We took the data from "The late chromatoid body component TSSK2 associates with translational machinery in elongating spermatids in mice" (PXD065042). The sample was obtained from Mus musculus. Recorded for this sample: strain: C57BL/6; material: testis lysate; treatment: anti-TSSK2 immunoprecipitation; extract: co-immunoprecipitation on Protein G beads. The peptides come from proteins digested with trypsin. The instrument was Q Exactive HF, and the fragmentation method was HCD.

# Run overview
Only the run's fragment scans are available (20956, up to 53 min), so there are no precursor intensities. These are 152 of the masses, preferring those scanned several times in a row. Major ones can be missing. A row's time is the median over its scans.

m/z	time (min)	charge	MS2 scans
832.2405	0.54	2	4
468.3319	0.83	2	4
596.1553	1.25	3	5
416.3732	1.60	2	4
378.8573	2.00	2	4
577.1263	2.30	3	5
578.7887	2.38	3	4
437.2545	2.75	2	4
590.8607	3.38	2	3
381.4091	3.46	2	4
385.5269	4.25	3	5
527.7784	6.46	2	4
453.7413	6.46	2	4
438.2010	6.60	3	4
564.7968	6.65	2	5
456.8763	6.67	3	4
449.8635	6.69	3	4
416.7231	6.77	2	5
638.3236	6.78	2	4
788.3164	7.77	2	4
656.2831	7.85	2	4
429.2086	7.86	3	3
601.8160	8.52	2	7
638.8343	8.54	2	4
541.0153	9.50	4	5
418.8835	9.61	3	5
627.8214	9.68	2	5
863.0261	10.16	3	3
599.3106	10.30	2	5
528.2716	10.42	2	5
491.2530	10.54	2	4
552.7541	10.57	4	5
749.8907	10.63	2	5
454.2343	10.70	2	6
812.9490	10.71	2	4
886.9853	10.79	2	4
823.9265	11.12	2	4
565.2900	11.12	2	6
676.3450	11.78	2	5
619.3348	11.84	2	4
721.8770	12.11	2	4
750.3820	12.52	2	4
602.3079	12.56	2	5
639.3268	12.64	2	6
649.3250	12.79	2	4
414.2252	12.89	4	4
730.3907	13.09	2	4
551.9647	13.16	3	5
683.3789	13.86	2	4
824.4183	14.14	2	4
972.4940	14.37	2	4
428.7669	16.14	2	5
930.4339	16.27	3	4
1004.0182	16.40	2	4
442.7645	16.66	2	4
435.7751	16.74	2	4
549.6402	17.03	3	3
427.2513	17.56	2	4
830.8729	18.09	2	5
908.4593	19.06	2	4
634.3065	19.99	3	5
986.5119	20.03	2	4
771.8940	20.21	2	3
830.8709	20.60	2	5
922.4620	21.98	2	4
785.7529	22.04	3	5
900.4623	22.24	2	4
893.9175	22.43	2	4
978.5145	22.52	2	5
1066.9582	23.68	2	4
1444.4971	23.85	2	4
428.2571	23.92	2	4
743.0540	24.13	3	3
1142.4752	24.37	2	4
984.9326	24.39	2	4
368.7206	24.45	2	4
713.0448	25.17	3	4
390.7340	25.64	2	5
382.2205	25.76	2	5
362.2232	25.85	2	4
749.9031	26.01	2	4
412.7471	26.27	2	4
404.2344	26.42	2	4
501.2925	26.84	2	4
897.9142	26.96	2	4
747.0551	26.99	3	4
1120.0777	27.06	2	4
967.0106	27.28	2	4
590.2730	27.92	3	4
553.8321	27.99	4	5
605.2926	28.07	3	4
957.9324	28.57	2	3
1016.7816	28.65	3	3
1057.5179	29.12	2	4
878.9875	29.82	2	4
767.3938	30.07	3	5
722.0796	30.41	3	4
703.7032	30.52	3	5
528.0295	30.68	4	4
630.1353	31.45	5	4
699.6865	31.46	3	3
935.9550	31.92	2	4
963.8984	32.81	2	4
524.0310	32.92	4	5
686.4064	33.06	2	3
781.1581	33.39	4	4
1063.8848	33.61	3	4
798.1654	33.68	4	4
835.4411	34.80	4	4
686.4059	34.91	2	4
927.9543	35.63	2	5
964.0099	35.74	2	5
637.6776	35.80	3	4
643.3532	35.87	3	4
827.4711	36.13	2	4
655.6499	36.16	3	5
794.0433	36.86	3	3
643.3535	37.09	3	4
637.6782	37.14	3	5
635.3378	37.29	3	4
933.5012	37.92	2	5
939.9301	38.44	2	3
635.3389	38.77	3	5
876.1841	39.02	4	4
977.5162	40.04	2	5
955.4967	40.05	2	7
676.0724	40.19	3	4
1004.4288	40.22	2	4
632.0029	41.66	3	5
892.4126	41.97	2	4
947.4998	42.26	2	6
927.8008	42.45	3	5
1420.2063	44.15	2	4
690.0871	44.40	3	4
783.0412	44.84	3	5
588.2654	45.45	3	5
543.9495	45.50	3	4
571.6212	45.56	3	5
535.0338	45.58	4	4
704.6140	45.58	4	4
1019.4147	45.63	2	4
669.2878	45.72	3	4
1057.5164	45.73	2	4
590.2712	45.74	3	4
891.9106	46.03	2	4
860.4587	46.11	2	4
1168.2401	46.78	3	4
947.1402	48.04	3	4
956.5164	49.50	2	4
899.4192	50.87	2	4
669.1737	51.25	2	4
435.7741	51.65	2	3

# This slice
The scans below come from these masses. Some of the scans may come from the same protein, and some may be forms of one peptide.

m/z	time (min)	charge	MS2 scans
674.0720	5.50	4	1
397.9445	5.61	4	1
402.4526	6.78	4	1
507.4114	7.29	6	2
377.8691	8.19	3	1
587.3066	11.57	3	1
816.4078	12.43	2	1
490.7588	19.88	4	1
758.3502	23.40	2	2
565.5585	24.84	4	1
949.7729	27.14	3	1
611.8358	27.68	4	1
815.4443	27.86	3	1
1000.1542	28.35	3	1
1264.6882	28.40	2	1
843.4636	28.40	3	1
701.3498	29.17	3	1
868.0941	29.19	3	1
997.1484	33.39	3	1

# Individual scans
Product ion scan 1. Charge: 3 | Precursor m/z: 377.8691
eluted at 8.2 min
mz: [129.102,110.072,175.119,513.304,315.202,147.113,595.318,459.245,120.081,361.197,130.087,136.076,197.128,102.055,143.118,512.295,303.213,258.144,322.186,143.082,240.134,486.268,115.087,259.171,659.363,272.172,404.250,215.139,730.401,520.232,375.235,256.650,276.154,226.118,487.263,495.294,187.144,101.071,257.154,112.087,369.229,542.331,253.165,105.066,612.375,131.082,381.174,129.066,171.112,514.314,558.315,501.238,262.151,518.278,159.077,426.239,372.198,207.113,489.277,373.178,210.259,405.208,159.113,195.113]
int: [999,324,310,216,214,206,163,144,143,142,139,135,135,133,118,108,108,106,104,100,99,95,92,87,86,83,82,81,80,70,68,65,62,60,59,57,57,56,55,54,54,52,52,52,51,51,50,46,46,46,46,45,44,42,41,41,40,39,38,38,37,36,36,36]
Top candidate: TGDKATVHFR, probability 99%
Assigned peaks: 110.07 is immonium H; 112.09 is immonium R-17; 120.08 is immonium F; 131.08 is a2; 159.08 is b2; 175.12 is y1; 322.19 is y2; 372.20 is prec-17(3+); 459.25 is y3; 487.26 is y8(2+); 558.32 is y4; 659.36 is y5; 730.40 is y6

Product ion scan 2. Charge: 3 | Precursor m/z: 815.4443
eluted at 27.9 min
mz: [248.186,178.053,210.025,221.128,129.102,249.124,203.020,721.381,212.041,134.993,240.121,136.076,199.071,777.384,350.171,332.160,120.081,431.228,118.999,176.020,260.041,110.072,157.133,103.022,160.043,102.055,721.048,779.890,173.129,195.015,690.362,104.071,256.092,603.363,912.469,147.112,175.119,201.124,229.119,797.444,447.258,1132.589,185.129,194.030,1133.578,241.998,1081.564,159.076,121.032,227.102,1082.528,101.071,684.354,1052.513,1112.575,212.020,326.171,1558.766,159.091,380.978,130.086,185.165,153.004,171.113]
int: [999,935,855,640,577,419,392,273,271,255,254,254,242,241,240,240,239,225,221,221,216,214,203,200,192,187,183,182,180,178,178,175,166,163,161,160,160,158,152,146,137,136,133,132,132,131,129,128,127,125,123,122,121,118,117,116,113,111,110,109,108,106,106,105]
Top candidate: LGLPLAAHLPASLGGEGAKDSVGGEK, probability 60%; else other, probability 40%
Assigned peaks: 102.06 is immonium E; 110.07 is immonium H; 129.10 is y1-18; 130.09 is y1-17; 147.11 is y1; 171.11 is b2; 721.05 is y23(3+); 721.38 is y23(3+)+i; 779.89 is y17(2+); 1558.77 is y17

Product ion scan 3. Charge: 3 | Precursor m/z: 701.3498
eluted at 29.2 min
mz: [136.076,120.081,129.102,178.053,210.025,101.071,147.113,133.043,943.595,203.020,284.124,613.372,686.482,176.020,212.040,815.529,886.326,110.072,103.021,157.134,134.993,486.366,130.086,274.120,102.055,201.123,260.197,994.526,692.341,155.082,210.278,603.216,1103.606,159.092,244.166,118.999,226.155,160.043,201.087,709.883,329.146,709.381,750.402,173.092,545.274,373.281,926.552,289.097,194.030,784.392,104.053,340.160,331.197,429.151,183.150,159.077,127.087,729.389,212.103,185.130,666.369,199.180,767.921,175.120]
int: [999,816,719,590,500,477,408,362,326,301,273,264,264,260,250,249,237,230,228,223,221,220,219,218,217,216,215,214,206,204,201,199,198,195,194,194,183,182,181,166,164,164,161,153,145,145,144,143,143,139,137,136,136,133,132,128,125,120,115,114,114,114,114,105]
Top candidate: AEQC[+57.0215]NPGELC[+57.0215]QETVLLIK, probability 99%
Assigned peaks: 101.07 is immonium Q; 102.06 is immonium E; 129.10 is y1-18; 130.09 is y1-17; 133.04 is immonium C(cam); 147.11 is y1; 173.09 is a2; 201.09 is b2; 260.20 is y2; 284.12 is int PGE; 329.15 is b3; 373.28 is y3; 486.37 is y4; 603.22 is b5; 686.48 is y6; 750.40 is y13(2+); 815.53 is y7; 886.33 is b8; 926.55 is y8-17; 943.60 is y8; 1103.61 is y9

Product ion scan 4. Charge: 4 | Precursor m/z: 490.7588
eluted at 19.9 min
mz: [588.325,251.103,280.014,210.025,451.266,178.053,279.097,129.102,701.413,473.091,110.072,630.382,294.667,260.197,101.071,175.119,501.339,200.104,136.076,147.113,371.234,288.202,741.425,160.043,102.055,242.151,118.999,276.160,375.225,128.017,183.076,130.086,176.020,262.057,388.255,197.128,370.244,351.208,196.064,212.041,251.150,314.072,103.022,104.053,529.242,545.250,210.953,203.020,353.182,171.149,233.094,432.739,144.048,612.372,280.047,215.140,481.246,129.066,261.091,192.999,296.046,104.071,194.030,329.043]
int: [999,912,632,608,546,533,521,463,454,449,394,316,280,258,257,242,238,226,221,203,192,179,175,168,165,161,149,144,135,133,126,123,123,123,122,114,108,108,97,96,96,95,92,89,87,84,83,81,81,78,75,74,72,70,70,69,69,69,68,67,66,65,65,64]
Top candidate: AQKDEEKMEIQEIQLK, probability 90%
Assigned peaks: 101.07 is immonium Q; 102.06 is immonium E; 104.05 is immonium M; 129.10 is y1-18; 130.09 is y1-17; 147.11 is y1; 183.08 is b2-17; 200.10 is b2; 260.20 is y2; 370.24 is y3-18; 388.26 is y3; 501.34 is y4; 545.25 is b9(2+); 612.37 is y5-18; 630.38 is y5

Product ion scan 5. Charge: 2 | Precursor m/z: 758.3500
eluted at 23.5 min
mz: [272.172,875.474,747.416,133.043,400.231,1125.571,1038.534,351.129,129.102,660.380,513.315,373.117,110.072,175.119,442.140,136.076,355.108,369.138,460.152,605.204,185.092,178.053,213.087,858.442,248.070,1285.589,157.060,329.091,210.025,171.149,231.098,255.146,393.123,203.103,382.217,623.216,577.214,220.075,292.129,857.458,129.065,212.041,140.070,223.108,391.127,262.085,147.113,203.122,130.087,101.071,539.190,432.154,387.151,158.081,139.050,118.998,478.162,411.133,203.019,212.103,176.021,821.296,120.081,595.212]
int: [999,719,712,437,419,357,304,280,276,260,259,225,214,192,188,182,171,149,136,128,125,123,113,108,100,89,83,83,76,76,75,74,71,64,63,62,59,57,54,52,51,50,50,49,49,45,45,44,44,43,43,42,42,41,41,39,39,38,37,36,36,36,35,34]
Top candidate: ETC[+57.0215]SYQSFLQPR, probability 99%
Assigned peaks: 101.07 is immonium Q; 120.08 is immonium F; 133.04 is immonium C(cam); 136.08 is immonium Y; 175.12 is y1; 203.10 is a2; 213.09 is b2-18; 220.08 is int C[+57.0215]S-28; 231.10 is b2; 248.07 is int C[+57.0215]S; 255.15 is y2-17; 262.09 is int TC[+57.0215]; 272.17 is y2; 292.13 is int YQ; 373.12 is b3-18; 382.22 is y3-18; 391.13 is b3; 393.12 is int C[+57.0215]SY-18; 400.23 is y3; 411.13 is int C[+57.0215]SY; 460.15 is b4-18; 478.16 is b4; 513.32 is y4; 539.19 is int C[+57.0215]SYQ; 623.22 is b5-18; 660.38 is y5; 747.42 is y6; 857.46 is y7-18; 858.44 is y7-17; 875.47 is y7; 1038.53 is y8; 1125.57 is y9; 1285.59 is y10

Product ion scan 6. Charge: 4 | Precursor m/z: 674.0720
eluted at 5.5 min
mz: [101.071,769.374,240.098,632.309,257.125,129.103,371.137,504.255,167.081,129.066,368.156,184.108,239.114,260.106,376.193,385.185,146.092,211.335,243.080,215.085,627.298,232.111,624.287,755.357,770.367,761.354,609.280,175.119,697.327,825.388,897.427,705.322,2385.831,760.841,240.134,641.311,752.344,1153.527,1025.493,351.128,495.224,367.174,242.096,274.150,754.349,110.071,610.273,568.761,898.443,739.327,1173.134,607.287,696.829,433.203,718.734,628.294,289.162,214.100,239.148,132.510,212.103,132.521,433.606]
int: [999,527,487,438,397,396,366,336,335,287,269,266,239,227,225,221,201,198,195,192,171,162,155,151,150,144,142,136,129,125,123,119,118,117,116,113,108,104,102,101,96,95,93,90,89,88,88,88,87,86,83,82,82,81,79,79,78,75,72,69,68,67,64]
Top candidate: QMQKQQQQQQQQQQQHQQSNR, probability 99%
Assigned peaks: 101.07 is a1; 110.07 is immonium H; 175.12 is y1; 232.11 is a2; 242.10 is b2-18; 243.08 is b2-17; 257.13 is y6(3+); 260.11 is b2; 289.16 is y2; 371.14 is b3-17; 376.19 is y3; 385.19 is y6(2+); 504.26 is y4; 568.76 is y9-17(2+); 627.30 is b5-17; 632.31 is y5; 641.31 is y10(2+); 696.83 is y11-17(2+); 697.33 is y11-17(2+)+i; 705.32 is y11(2+); 752.34 is y6-17; 755.36 is b6-17; 760.84 is y12-17(2+); 769.37 is y6; 897.43 is y7; 1025.49 is y8; 1153.53 is y9

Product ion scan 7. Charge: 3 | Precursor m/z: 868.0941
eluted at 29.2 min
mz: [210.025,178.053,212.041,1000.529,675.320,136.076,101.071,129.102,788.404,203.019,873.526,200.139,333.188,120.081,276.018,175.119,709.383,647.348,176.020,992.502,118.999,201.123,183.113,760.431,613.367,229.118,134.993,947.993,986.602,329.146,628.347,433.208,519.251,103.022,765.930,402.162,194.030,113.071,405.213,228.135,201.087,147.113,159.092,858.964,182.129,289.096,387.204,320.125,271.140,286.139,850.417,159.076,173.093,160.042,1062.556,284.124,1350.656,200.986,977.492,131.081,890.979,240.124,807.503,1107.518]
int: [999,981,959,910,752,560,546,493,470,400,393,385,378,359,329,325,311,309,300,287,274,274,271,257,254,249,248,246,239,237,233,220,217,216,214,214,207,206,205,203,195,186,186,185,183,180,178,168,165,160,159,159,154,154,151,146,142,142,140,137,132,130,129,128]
Relative to scan 3, this peptide measures about 500.23 Da heavier. The peaks in common include scan 3's b2 and b3. Shifted by that mass, divided by the ion's charge: scan 3's y1 to 647.35 (y6 here), y2 to 760.43 (y7 here), y4 to 986.60 (y9 here), y13(2+) to 1000.53 (y18(2+) here).
Top candidate: AEQC[+57.0215]NPGELC[+57.0215]QETVLLIKADGTR, probability 99%
Assigned peaks: 101.07 is immonium Q; 173.09 is a2; 175.12 is y1; 201.09 is b2; 284.12 is int PGE; 329.15 is b3; 333.19 is y3; 519.25 is y5; 647.35 is y6; 760.43 is y7; 858.96 is y15(2+); 986.60 is y9; 1000.53 is y18(2+)

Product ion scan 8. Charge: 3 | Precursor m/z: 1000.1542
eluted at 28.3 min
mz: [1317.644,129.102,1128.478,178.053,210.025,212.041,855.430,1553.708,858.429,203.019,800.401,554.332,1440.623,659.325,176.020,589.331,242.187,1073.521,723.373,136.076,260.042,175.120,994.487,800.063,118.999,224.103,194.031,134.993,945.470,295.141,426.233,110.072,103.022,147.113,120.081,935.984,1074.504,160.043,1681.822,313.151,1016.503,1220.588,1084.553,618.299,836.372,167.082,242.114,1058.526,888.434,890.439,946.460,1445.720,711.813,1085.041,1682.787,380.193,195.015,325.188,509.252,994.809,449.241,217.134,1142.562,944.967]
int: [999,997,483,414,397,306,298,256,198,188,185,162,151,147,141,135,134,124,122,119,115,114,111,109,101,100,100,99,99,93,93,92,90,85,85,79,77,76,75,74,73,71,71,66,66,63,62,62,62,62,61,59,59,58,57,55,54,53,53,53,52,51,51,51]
Top candidate: DRQAFSMYEPGSALKPFGGTPGDELATR, probability 90%
Assigned peaks: 120.08 is immonium F; 136.08 is immonium Y; 175.12 is y1; 224.10 is int PGS-18; 242.11 is int PGS; 313.15 is int PGSA; 426.23 is int PGSAL; 554.33 is int PGSALK; 589.33 is y5; 618.30 is b5; 659.33 is y13(2+); 711.81 is b13-18(2+); 723.37 is y14(2+); 836.37 is b7; 858.43 is y8; 935.98 is y19(2+); 1016.50 is y10; 1073.52 is y11; 1128.48 is b9; 1220.59 is y12; 1317.64 is y13; 1440.62 is b13; 1553.71 is b14

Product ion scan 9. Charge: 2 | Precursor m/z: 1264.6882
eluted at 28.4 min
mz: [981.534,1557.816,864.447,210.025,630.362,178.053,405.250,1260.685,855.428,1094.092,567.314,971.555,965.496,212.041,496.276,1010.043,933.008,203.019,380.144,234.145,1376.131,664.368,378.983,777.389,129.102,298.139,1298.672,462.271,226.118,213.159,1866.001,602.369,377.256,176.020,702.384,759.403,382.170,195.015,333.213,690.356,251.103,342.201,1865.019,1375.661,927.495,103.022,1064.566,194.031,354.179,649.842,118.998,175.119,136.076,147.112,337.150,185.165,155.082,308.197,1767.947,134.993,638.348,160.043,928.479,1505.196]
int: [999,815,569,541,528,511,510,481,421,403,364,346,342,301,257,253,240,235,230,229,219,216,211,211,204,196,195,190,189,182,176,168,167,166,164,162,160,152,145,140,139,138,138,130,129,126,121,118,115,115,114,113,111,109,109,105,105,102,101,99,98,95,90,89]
Top candidate: VLEPAGPPPIPAEPVVTPEAAYVSK, probability 99%
Assigned peaks: 129.10 is y1-18; 136.08 is immonium Y; 147.11 is y1; 155.08 is int GP; 185.17 is a2; 213.16 is b2; 226.12 is int PAG; 234.15 is y2; 298.14 is int EPA; 308.20 is int PPI; 333.21 is y3; 342.20 is b3; 405.25 is int PPPI; 496.28 is y4; 567.31 is b6; 638.35 is y6; 664.37 is b7; 864.45 is y8; 933.01 is y18(2+); 965.50 is y9; 971.56 is b10; 981.53 is y19(2+); 1010.04 is y20(2+); 1064.57 is y10; 1094.09 is y22(2+); 1260.69 is y12; 1557.82 is y15; 1767.95 is y17; 1865.02 is y18

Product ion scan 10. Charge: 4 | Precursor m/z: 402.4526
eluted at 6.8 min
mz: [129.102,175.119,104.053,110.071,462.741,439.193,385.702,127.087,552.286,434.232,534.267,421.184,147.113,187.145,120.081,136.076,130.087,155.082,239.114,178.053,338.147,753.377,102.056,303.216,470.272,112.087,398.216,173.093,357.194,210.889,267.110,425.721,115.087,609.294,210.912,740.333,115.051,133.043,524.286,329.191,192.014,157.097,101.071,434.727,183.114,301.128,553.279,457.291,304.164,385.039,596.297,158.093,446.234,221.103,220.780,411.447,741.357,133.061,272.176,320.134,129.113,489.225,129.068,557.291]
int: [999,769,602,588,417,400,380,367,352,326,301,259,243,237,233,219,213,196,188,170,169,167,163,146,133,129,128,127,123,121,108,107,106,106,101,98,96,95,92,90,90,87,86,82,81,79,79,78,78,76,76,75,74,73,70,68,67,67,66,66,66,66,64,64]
Top candidate: AEHTLMGPGGSTHRR, probability 99%
Assigned peaks: 102.06 is immonium E; 104.05 is immonium M; 110.07 is immonium H; 112.09 is immonium R-17; 115.05 is int GG; 127.09 is int GP-28; 129.11 is immonium R; 155.08 is int GP; 158.09 is y1-17; 173.09 is a2; 175.12 is y1; 221.10 is int HT-18; 239.11 is int HT; 267.11 is int EH; 320.13 is b3-18; 338.15 is b3; 357.19 is y6(2+); 385.70 is y7(2+); 421.18 is b4-18; 425.72 is y8-17(2+); 434.23 is y8(2+); 439.19 is b4; 462.74 is y9(2+); 534.27 is b5-18; 740.33 is b7; 753.38 is y7-17

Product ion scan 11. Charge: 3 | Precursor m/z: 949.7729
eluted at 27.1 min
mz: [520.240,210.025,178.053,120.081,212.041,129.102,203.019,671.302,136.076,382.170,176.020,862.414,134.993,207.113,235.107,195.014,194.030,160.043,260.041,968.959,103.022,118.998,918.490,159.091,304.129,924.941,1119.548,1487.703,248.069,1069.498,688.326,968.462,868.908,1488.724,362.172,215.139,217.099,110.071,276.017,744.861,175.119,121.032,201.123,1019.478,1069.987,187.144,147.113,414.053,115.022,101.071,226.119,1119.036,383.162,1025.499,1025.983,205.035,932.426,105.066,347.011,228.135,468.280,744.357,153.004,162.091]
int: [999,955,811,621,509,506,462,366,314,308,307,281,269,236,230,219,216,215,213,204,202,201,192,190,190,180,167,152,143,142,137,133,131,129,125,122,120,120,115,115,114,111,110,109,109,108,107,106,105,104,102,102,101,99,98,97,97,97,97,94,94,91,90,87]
Top candidate: FSSC[+57.0215]ETSLSPYTPQKDGYKPFSSFS, probability 90%
Assigned peaks: 101.07 is immonium Q; 120.08 is immonium F; 136.08 is immonium Y; 207.11 is a2; 217.10 is b2-18; 235.11 is b2; 304.13 is b3-18; 362.17 is int PYT; 671.30 is y6; 744.36 is y13(2+); 744.86 is y13(2+)+i; 924.94 is y16(2+); 968.46 is y17(2+); 968.96 is y17(2+)+i; 1019.48 is y9; 1119.04 is y20(2+); 1487.70 is y13

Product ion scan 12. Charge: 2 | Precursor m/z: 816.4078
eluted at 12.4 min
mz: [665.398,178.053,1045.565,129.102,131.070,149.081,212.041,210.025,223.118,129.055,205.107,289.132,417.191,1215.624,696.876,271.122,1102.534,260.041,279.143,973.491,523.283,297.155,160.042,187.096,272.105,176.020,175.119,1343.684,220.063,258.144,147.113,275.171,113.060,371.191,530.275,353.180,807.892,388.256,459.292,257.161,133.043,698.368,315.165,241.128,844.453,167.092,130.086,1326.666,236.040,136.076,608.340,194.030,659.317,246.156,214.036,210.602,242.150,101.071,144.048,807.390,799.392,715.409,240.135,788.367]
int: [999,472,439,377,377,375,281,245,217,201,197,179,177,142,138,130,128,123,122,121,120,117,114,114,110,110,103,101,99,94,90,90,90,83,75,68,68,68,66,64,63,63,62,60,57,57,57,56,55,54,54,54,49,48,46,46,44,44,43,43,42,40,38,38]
Top candidate: C[+57.0215]KQLEEEQQALQK, probability 99%
Assigned peaks: 101.07 is immonium Q; 129.10 is y1-18; 130.09 is y1-17; 133.04 is a1; 147.11 is y1; 257.16 is y2-18; 258.14 is y2-17; 271.12 is b2-18; 272.11 is b2-17; 275.17 is y2; 289.13 is b2; 353.18 is int QLE-18; 371.19 is int QLE; 388.26 is y3; 417.19 is b3; 459.29 is y4; 530.28 is b4; 659.32 is b5; 715.41 is y6; 788.37 is b6; 807.89 is prec-17(2+); 844.45 is y7; 973.49 is y8; 1102.53 is y9; 1215.62 is y10; 1343.68 is y11

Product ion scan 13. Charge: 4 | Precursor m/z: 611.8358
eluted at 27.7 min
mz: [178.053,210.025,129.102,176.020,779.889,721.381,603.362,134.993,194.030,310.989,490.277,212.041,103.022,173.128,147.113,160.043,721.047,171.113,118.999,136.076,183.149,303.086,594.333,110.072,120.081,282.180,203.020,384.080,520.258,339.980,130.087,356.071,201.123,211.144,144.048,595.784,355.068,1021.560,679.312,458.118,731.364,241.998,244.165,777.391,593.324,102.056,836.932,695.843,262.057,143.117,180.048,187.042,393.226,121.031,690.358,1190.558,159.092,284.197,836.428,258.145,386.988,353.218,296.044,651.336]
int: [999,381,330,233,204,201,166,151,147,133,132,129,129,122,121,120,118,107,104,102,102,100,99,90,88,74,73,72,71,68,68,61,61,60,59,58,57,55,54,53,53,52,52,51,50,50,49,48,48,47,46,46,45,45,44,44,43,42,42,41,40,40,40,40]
Top candidate: LGLPLAAHLPASLGGEGAKDSVGGEK, probability 90%
Assigned peaks: 102.06 is immonium E; 110.07 is immonium H; 129.10 is y1-18; 130.09 is y1-17; 143.12 is a2; 147.11 is y1; 171.11 is b2; 258.15 is y2-18; 284.20 is b3; 520.26 is y17(3+); 595.78 is y13(2+); 695.84 is y15(2+); 721.05 is y23(3+); 721.38 is y23(3+)+i; 731.36 is y16(2+); 779.89 is y17(2+); 836.43 is y18(2+); 836.93 is y18(2+)+i; 1190.56 is y13

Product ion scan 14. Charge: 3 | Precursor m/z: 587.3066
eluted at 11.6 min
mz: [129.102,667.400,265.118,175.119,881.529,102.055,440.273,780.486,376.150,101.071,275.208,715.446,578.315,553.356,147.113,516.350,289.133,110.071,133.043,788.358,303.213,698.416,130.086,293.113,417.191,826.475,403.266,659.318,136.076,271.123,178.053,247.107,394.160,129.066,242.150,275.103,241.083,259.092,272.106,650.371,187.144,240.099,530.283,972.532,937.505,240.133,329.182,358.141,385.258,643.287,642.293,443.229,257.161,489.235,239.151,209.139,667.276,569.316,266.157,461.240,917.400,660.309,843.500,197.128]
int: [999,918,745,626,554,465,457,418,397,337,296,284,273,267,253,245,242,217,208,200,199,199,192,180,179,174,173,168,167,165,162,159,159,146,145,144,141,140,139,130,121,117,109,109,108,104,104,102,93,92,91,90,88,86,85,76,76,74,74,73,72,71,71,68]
Compared with scan 12, the neutral mass is about 128.10 Da heavier. The peaks in common include that scan's b2, b3, b4, b5, b6 and y1. Moved by the same mass: scan 12's y2 to 403.27 (y3 here), y3 to 516.35 (y4 here), y6 to 843.50 (y7 here), y7 to 972.53 (y8 here).
Top candidate: C[+57.0215]KQLEEEQQALQKK, probability 99%
Assigned peaks: 101.07 is immonium Q; 102.06 is immonium E; 129.10 is y1-18; 130.09 is y1-17; 133.04 is a1; 147.11 is y1; 271.12 is b2-18; 272.11 is b2-17; 275.21 is y2; 289.13 is b2; 385.26 is y3-18; 403.27 is y3; 417.19 is b3; 516.35 is y4; 530.28 is b4; 642.29 is b5-17; 659.32 is b5; 698.42 is y6-17; 715.45 is y6; 788.36 is b6; 826.48 is y7-17; 843.50 is y7; 917.40 is b7; 972.53 is y8

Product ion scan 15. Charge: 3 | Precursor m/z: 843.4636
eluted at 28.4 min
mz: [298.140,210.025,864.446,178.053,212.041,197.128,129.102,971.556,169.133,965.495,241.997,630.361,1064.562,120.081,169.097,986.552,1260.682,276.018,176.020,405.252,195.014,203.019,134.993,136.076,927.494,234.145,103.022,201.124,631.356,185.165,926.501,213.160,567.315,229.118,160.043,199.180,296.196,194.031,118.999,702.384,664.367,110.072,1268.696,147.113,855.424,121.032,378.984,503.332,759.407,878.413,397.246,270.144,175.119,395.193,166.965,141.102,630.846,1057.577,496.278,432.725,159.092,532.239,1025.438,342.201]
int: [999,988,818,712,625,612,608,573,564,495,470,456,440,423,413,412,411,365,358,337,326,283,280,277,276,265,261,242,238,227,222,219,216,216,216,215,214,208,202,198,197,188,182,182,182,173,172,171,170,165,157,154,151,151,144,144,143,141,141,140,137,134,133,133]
The same neutral mass as scan 9, in a different charge state and at about the same time. Shared peaks include that scan's b10, y1, y2, y4, y8, y9, y10 and y12.
Top candidate: VLEPAGPPPIPAEPVVTPEAAYVSK, probability 99%
Assigned peaks: 129.10 is y1-18; 136.08 is immonium Y; 147.11 is y1; 185.17 is a2; 213.16 is b2; 234.15 is y2; 296.20 is int PVV; 298.14 is int EPA; 342.20 is b3; 395.19 is int PAEP; 397.25 is int PVVT; 405.25 is int PPPI; 432.73 is y8(2+); 496.28 is y4; 532.24 is int PEAAY; 567.32 is b6; 630.85 is y12(2+); 664.37 is b7; 864.45 is y8; 965.50 is y9; 971.56 is b10; 1064.56 is y10; 1260.68 is y12; 1268.70 is b13

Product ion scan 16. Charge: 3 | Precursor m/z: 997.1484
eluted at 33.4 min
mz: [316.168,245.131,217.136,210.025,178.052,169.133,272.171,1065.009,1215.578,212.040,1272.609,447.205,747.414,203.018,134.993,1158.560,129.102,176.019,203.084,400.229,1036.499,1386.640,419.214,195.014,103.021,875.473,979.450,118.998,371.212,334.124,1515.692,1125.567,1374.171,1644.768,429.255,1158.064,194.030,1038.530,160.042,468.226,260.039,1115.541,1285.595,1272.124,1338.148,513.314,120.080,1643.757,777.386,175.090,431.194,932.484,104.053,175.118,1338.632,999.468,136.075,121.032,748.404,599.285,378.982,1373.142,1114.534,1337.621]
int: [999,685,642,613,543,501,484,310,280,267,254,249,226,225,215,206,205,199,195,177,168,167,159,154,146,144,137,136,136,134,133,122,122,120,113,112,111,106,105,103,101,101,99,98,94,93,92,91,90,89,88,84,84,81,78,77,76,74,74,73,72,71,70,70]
Against scan 5, the neutral mass is about 1473.74 Da heavier. Recurring here: that scan's y2, y3, y4, y6, y7, y8, y9 and y10.
Top candidate: LMAMIDSVGPMTVKETC[+57.0215]SYQSFLQPR, probability 99%
Assigned peaks: 104.05 is immonium M; 120.08 is immonium F; 136.08 is immonium Y; 175.09 is int MA-28; 175.12 is y1; 203.08 is int MA; 217.14 is a2; 245.13 is b2; 272.17 is y2; 316.17 is b3; 334.12 is int MAM; 400.23 is y3; 419.21 is a4; 431.19 is int AMID; 447.21 is b4; 513.31 is y4; 747.41 is y6; 875.47 is y7; 979.45 is y16-17(2+); 1036.50 is y17(2+); 1038.53 is y8; 1065.01 is y18(2+); 1114.53 is y19(2+); 1125.57 is y9; 1158.06 is y20(2+); 1158.56 is y20(2+)+i; 1215.58 is y21(2+); 1272.12 is y22(2+); 1285.60 is y10; 1337.62 is y23(2+); 1373.14 is y24(2+); 1386.64 is y11; 1515.69 is y12; 1643.76 is y13; 1644.77 is y13+i

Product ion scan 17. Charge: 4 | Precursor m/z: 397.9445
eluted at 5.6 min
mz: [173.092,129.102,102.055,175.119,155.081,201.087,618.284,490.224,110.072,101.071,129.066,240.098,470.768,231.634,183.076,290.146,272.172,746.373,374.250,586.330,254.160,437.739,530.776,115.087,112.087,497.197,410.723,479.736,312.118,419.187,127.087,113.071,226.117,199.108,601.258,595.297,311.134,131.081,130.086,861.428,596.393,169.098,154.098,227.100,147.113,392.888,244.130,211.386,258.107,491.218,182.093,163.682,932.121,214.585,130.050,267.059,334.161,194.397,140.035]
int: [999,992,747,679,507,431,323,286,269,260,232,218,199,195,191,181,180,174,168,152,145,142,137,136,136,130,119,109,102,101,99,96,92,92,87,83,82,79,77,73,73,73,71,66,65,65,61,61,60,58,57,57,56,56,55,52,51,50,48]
Top candidate: AEQAEADKKQAEDR, probability 99%
Assigned peaks: 101.07 is immonium Q; 102.06 is immonium E; 112.09 is immonium R-17; 173.09 is a2; 175.12 is y1; 183.08 is b2-18; 201.09 is b2; 290.15 is y2; 311.13 is b3-18; 312.12 is b3-17; 419.19 is y3; 437.74 is y7(2+); 490.22 is y4; 530.78 is y9(2+); 595.30 is y10(2+); 601.26 is y5-17; 618.28 is y5; 746.37 is y6

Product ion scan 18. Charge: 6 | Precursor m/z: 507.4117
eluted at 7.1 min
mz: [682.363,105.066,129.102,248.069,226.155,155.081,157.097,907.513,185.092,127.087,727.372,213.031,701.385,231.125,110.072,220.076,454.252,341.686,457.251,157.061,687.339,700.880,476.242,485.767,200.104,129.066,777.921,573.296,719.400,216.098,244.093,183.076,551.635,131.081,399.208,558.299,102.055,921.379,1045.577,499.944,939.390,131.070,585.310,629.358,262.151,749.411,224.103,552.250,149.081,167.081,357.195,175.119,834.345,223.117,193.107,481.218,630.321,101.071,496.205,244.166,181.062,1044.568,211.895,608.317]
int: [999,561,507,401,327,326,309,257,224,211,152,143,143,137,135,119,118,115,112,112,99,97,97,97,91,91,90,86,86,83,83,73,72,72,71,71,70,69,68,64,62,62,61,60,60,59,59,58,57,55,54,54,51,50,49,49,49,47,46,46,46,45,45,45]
Top candidate: SC[+57.0215]SQAGHAGSSSSPSPGPPMKHPKPSVHSR, probability 90%
Assigned peaks: 101.07 is immonium Q; 110.07 is immonium H; 175.12 is y1; 216.10 is int AGS; 220.08 is a2; 248.07 is b2; 262.15 is y2; 341.69 is y6(2+); 357.20 is int PMK; 399.21 is y3; 454.25 is y8(2+); 499.94 is y13(3+); 585.31 is y5; 682.36 is y6; 700.88 is y12(2+); 701.39 is y12(2+)+i; 719.40 is int PMKHPK; 749.41 is y13(2+); 777.92 is y14(2+); 907.51 is y8; 1044.57 is y9

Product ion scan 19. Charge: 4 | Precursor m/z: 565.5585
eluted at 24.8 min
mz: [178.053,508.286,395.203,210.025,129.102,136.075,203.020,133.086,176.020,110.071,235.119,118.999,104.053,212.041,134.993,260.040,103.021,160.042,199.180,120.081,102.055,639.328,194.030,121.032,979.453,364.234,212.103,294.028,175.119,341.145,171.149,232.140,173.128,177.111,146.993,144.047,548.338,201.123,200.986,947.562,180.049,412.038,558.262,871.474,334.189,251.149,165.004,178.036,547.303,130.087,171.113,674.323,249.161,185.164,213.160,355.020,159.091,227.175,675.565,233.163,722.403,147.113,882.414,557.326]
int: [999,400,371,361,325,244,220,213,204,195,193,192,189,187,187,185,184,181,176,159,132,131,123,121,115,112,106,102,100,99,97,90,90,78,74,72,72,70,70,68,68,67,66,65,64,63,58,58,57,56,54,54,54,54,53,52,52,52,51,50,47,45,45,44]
Top candidate: LIHLNKIDPHVPNEMLYGR, probability 99%
Assigned peaks: 102.06 is immonium E; 104.05 is immonium M; 110.07 is immonium H; 136.08 is immonium Y; 175.12 is y1; 199.18 is a2; 227.18 is b2; 232.14 is y2; 334.19 is int PHV; 341.15 is int PNE; 364.23 is b3; 395.20 is y3; 508.29 is y4; 639.33 is y5; 674.32 is int PHVPNE; 882.41 is y7; 947.56 is b8

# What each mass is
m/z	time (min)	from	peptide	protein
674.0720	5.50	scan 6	QMQKQQQQQQQQQQQHQQSNR	Gigyf2
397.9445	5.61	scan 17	AEQAEADKKQAEDR	a variant or close relative of Tpm1
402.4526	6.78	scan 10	AEHTLMGPGGSTHRR	Git1
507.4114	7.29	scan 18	SC[+57.0215]SQAGHAGSSSSPSPGPPMKHPKPSVHSR	Tnp2
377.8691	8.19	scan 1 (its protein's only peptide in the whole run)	TGDKATVHFR	Gtpbp1 (rests on one peptide)
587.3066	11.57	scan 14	C[+57.0215]KQLEEEQQALQKK	a variant or close relative of Tpm1
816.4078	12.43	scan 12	C[+57.0215]KQLEEEQQALQK	a variant or close relative of Tpm1
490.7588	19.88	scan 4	AQKDEEKMEIQEIQLK	Tpm1
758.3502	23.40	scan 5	ETC[+57.0215]SYQSFLQPR	Tex101
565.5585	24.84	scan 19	LIHLNKIDPHVPNEMLYGR	Lancl1
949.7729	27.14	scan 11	FSSC[+57.0215]ETSLSPYTPQKDGYKPFSSFS	Mael
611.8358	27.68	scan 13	LGLPLAAHLPASLGGEGAKDSVGGEK	Adad1
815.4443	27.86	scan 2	LGLPLAAHLPASLGGEGAKDSVGGEK (uncertain)	Adad1, if the peptide is right
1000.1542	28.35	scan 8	DRQAFSMYEPGSALKPFGGTPGDELATR	Git1
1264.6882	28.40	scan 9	VLEPAGPPPIPAEPVVTPEAAYVSK	Adad1
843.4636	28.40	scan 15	VLEPAGPPPIPAEPVVTPEAAYVSK	Adad1
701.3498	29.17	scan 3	AEQC[+57.0215]NPGELC[+57.0215]QETVLLIK	Tex101
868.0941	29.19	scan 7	AEQC[+57.0215]NPGELC[+57.0215]QETVLLIKADGTR	Tex101
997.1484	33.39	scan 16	LMAMIDSVGPMTVKETC[+57.0215]SYQSFLQPR	Tex101

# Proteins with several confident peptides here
- Scans 3, 5, 7 and 16: 4 peptides of Testis-expressed protein 101 (Tex101, Q9JMI7). These scans cover residues 50-72 and 194-219 of its 250 residues.
- Scans 4, 12, 14 and 17: 4 peptides of Tropomyosin alpha-1 chain (Tpm1, P58771) or of its close relatives.
- Scans 8 and 10: 2 peptides of ARF GTPase-activating protein GIT1 (Git1, Q68FF6). These scans cover residues 497-539 of its 770 residues.
- Scans 9, 13 and 15: 2 peptides of Adenosine deaminase domain-containing protein 1 (Adad1, Q5SUE7). These scans cover residues 17-42 and 214-238 of its 619 residues. Scan 2 may belong here too.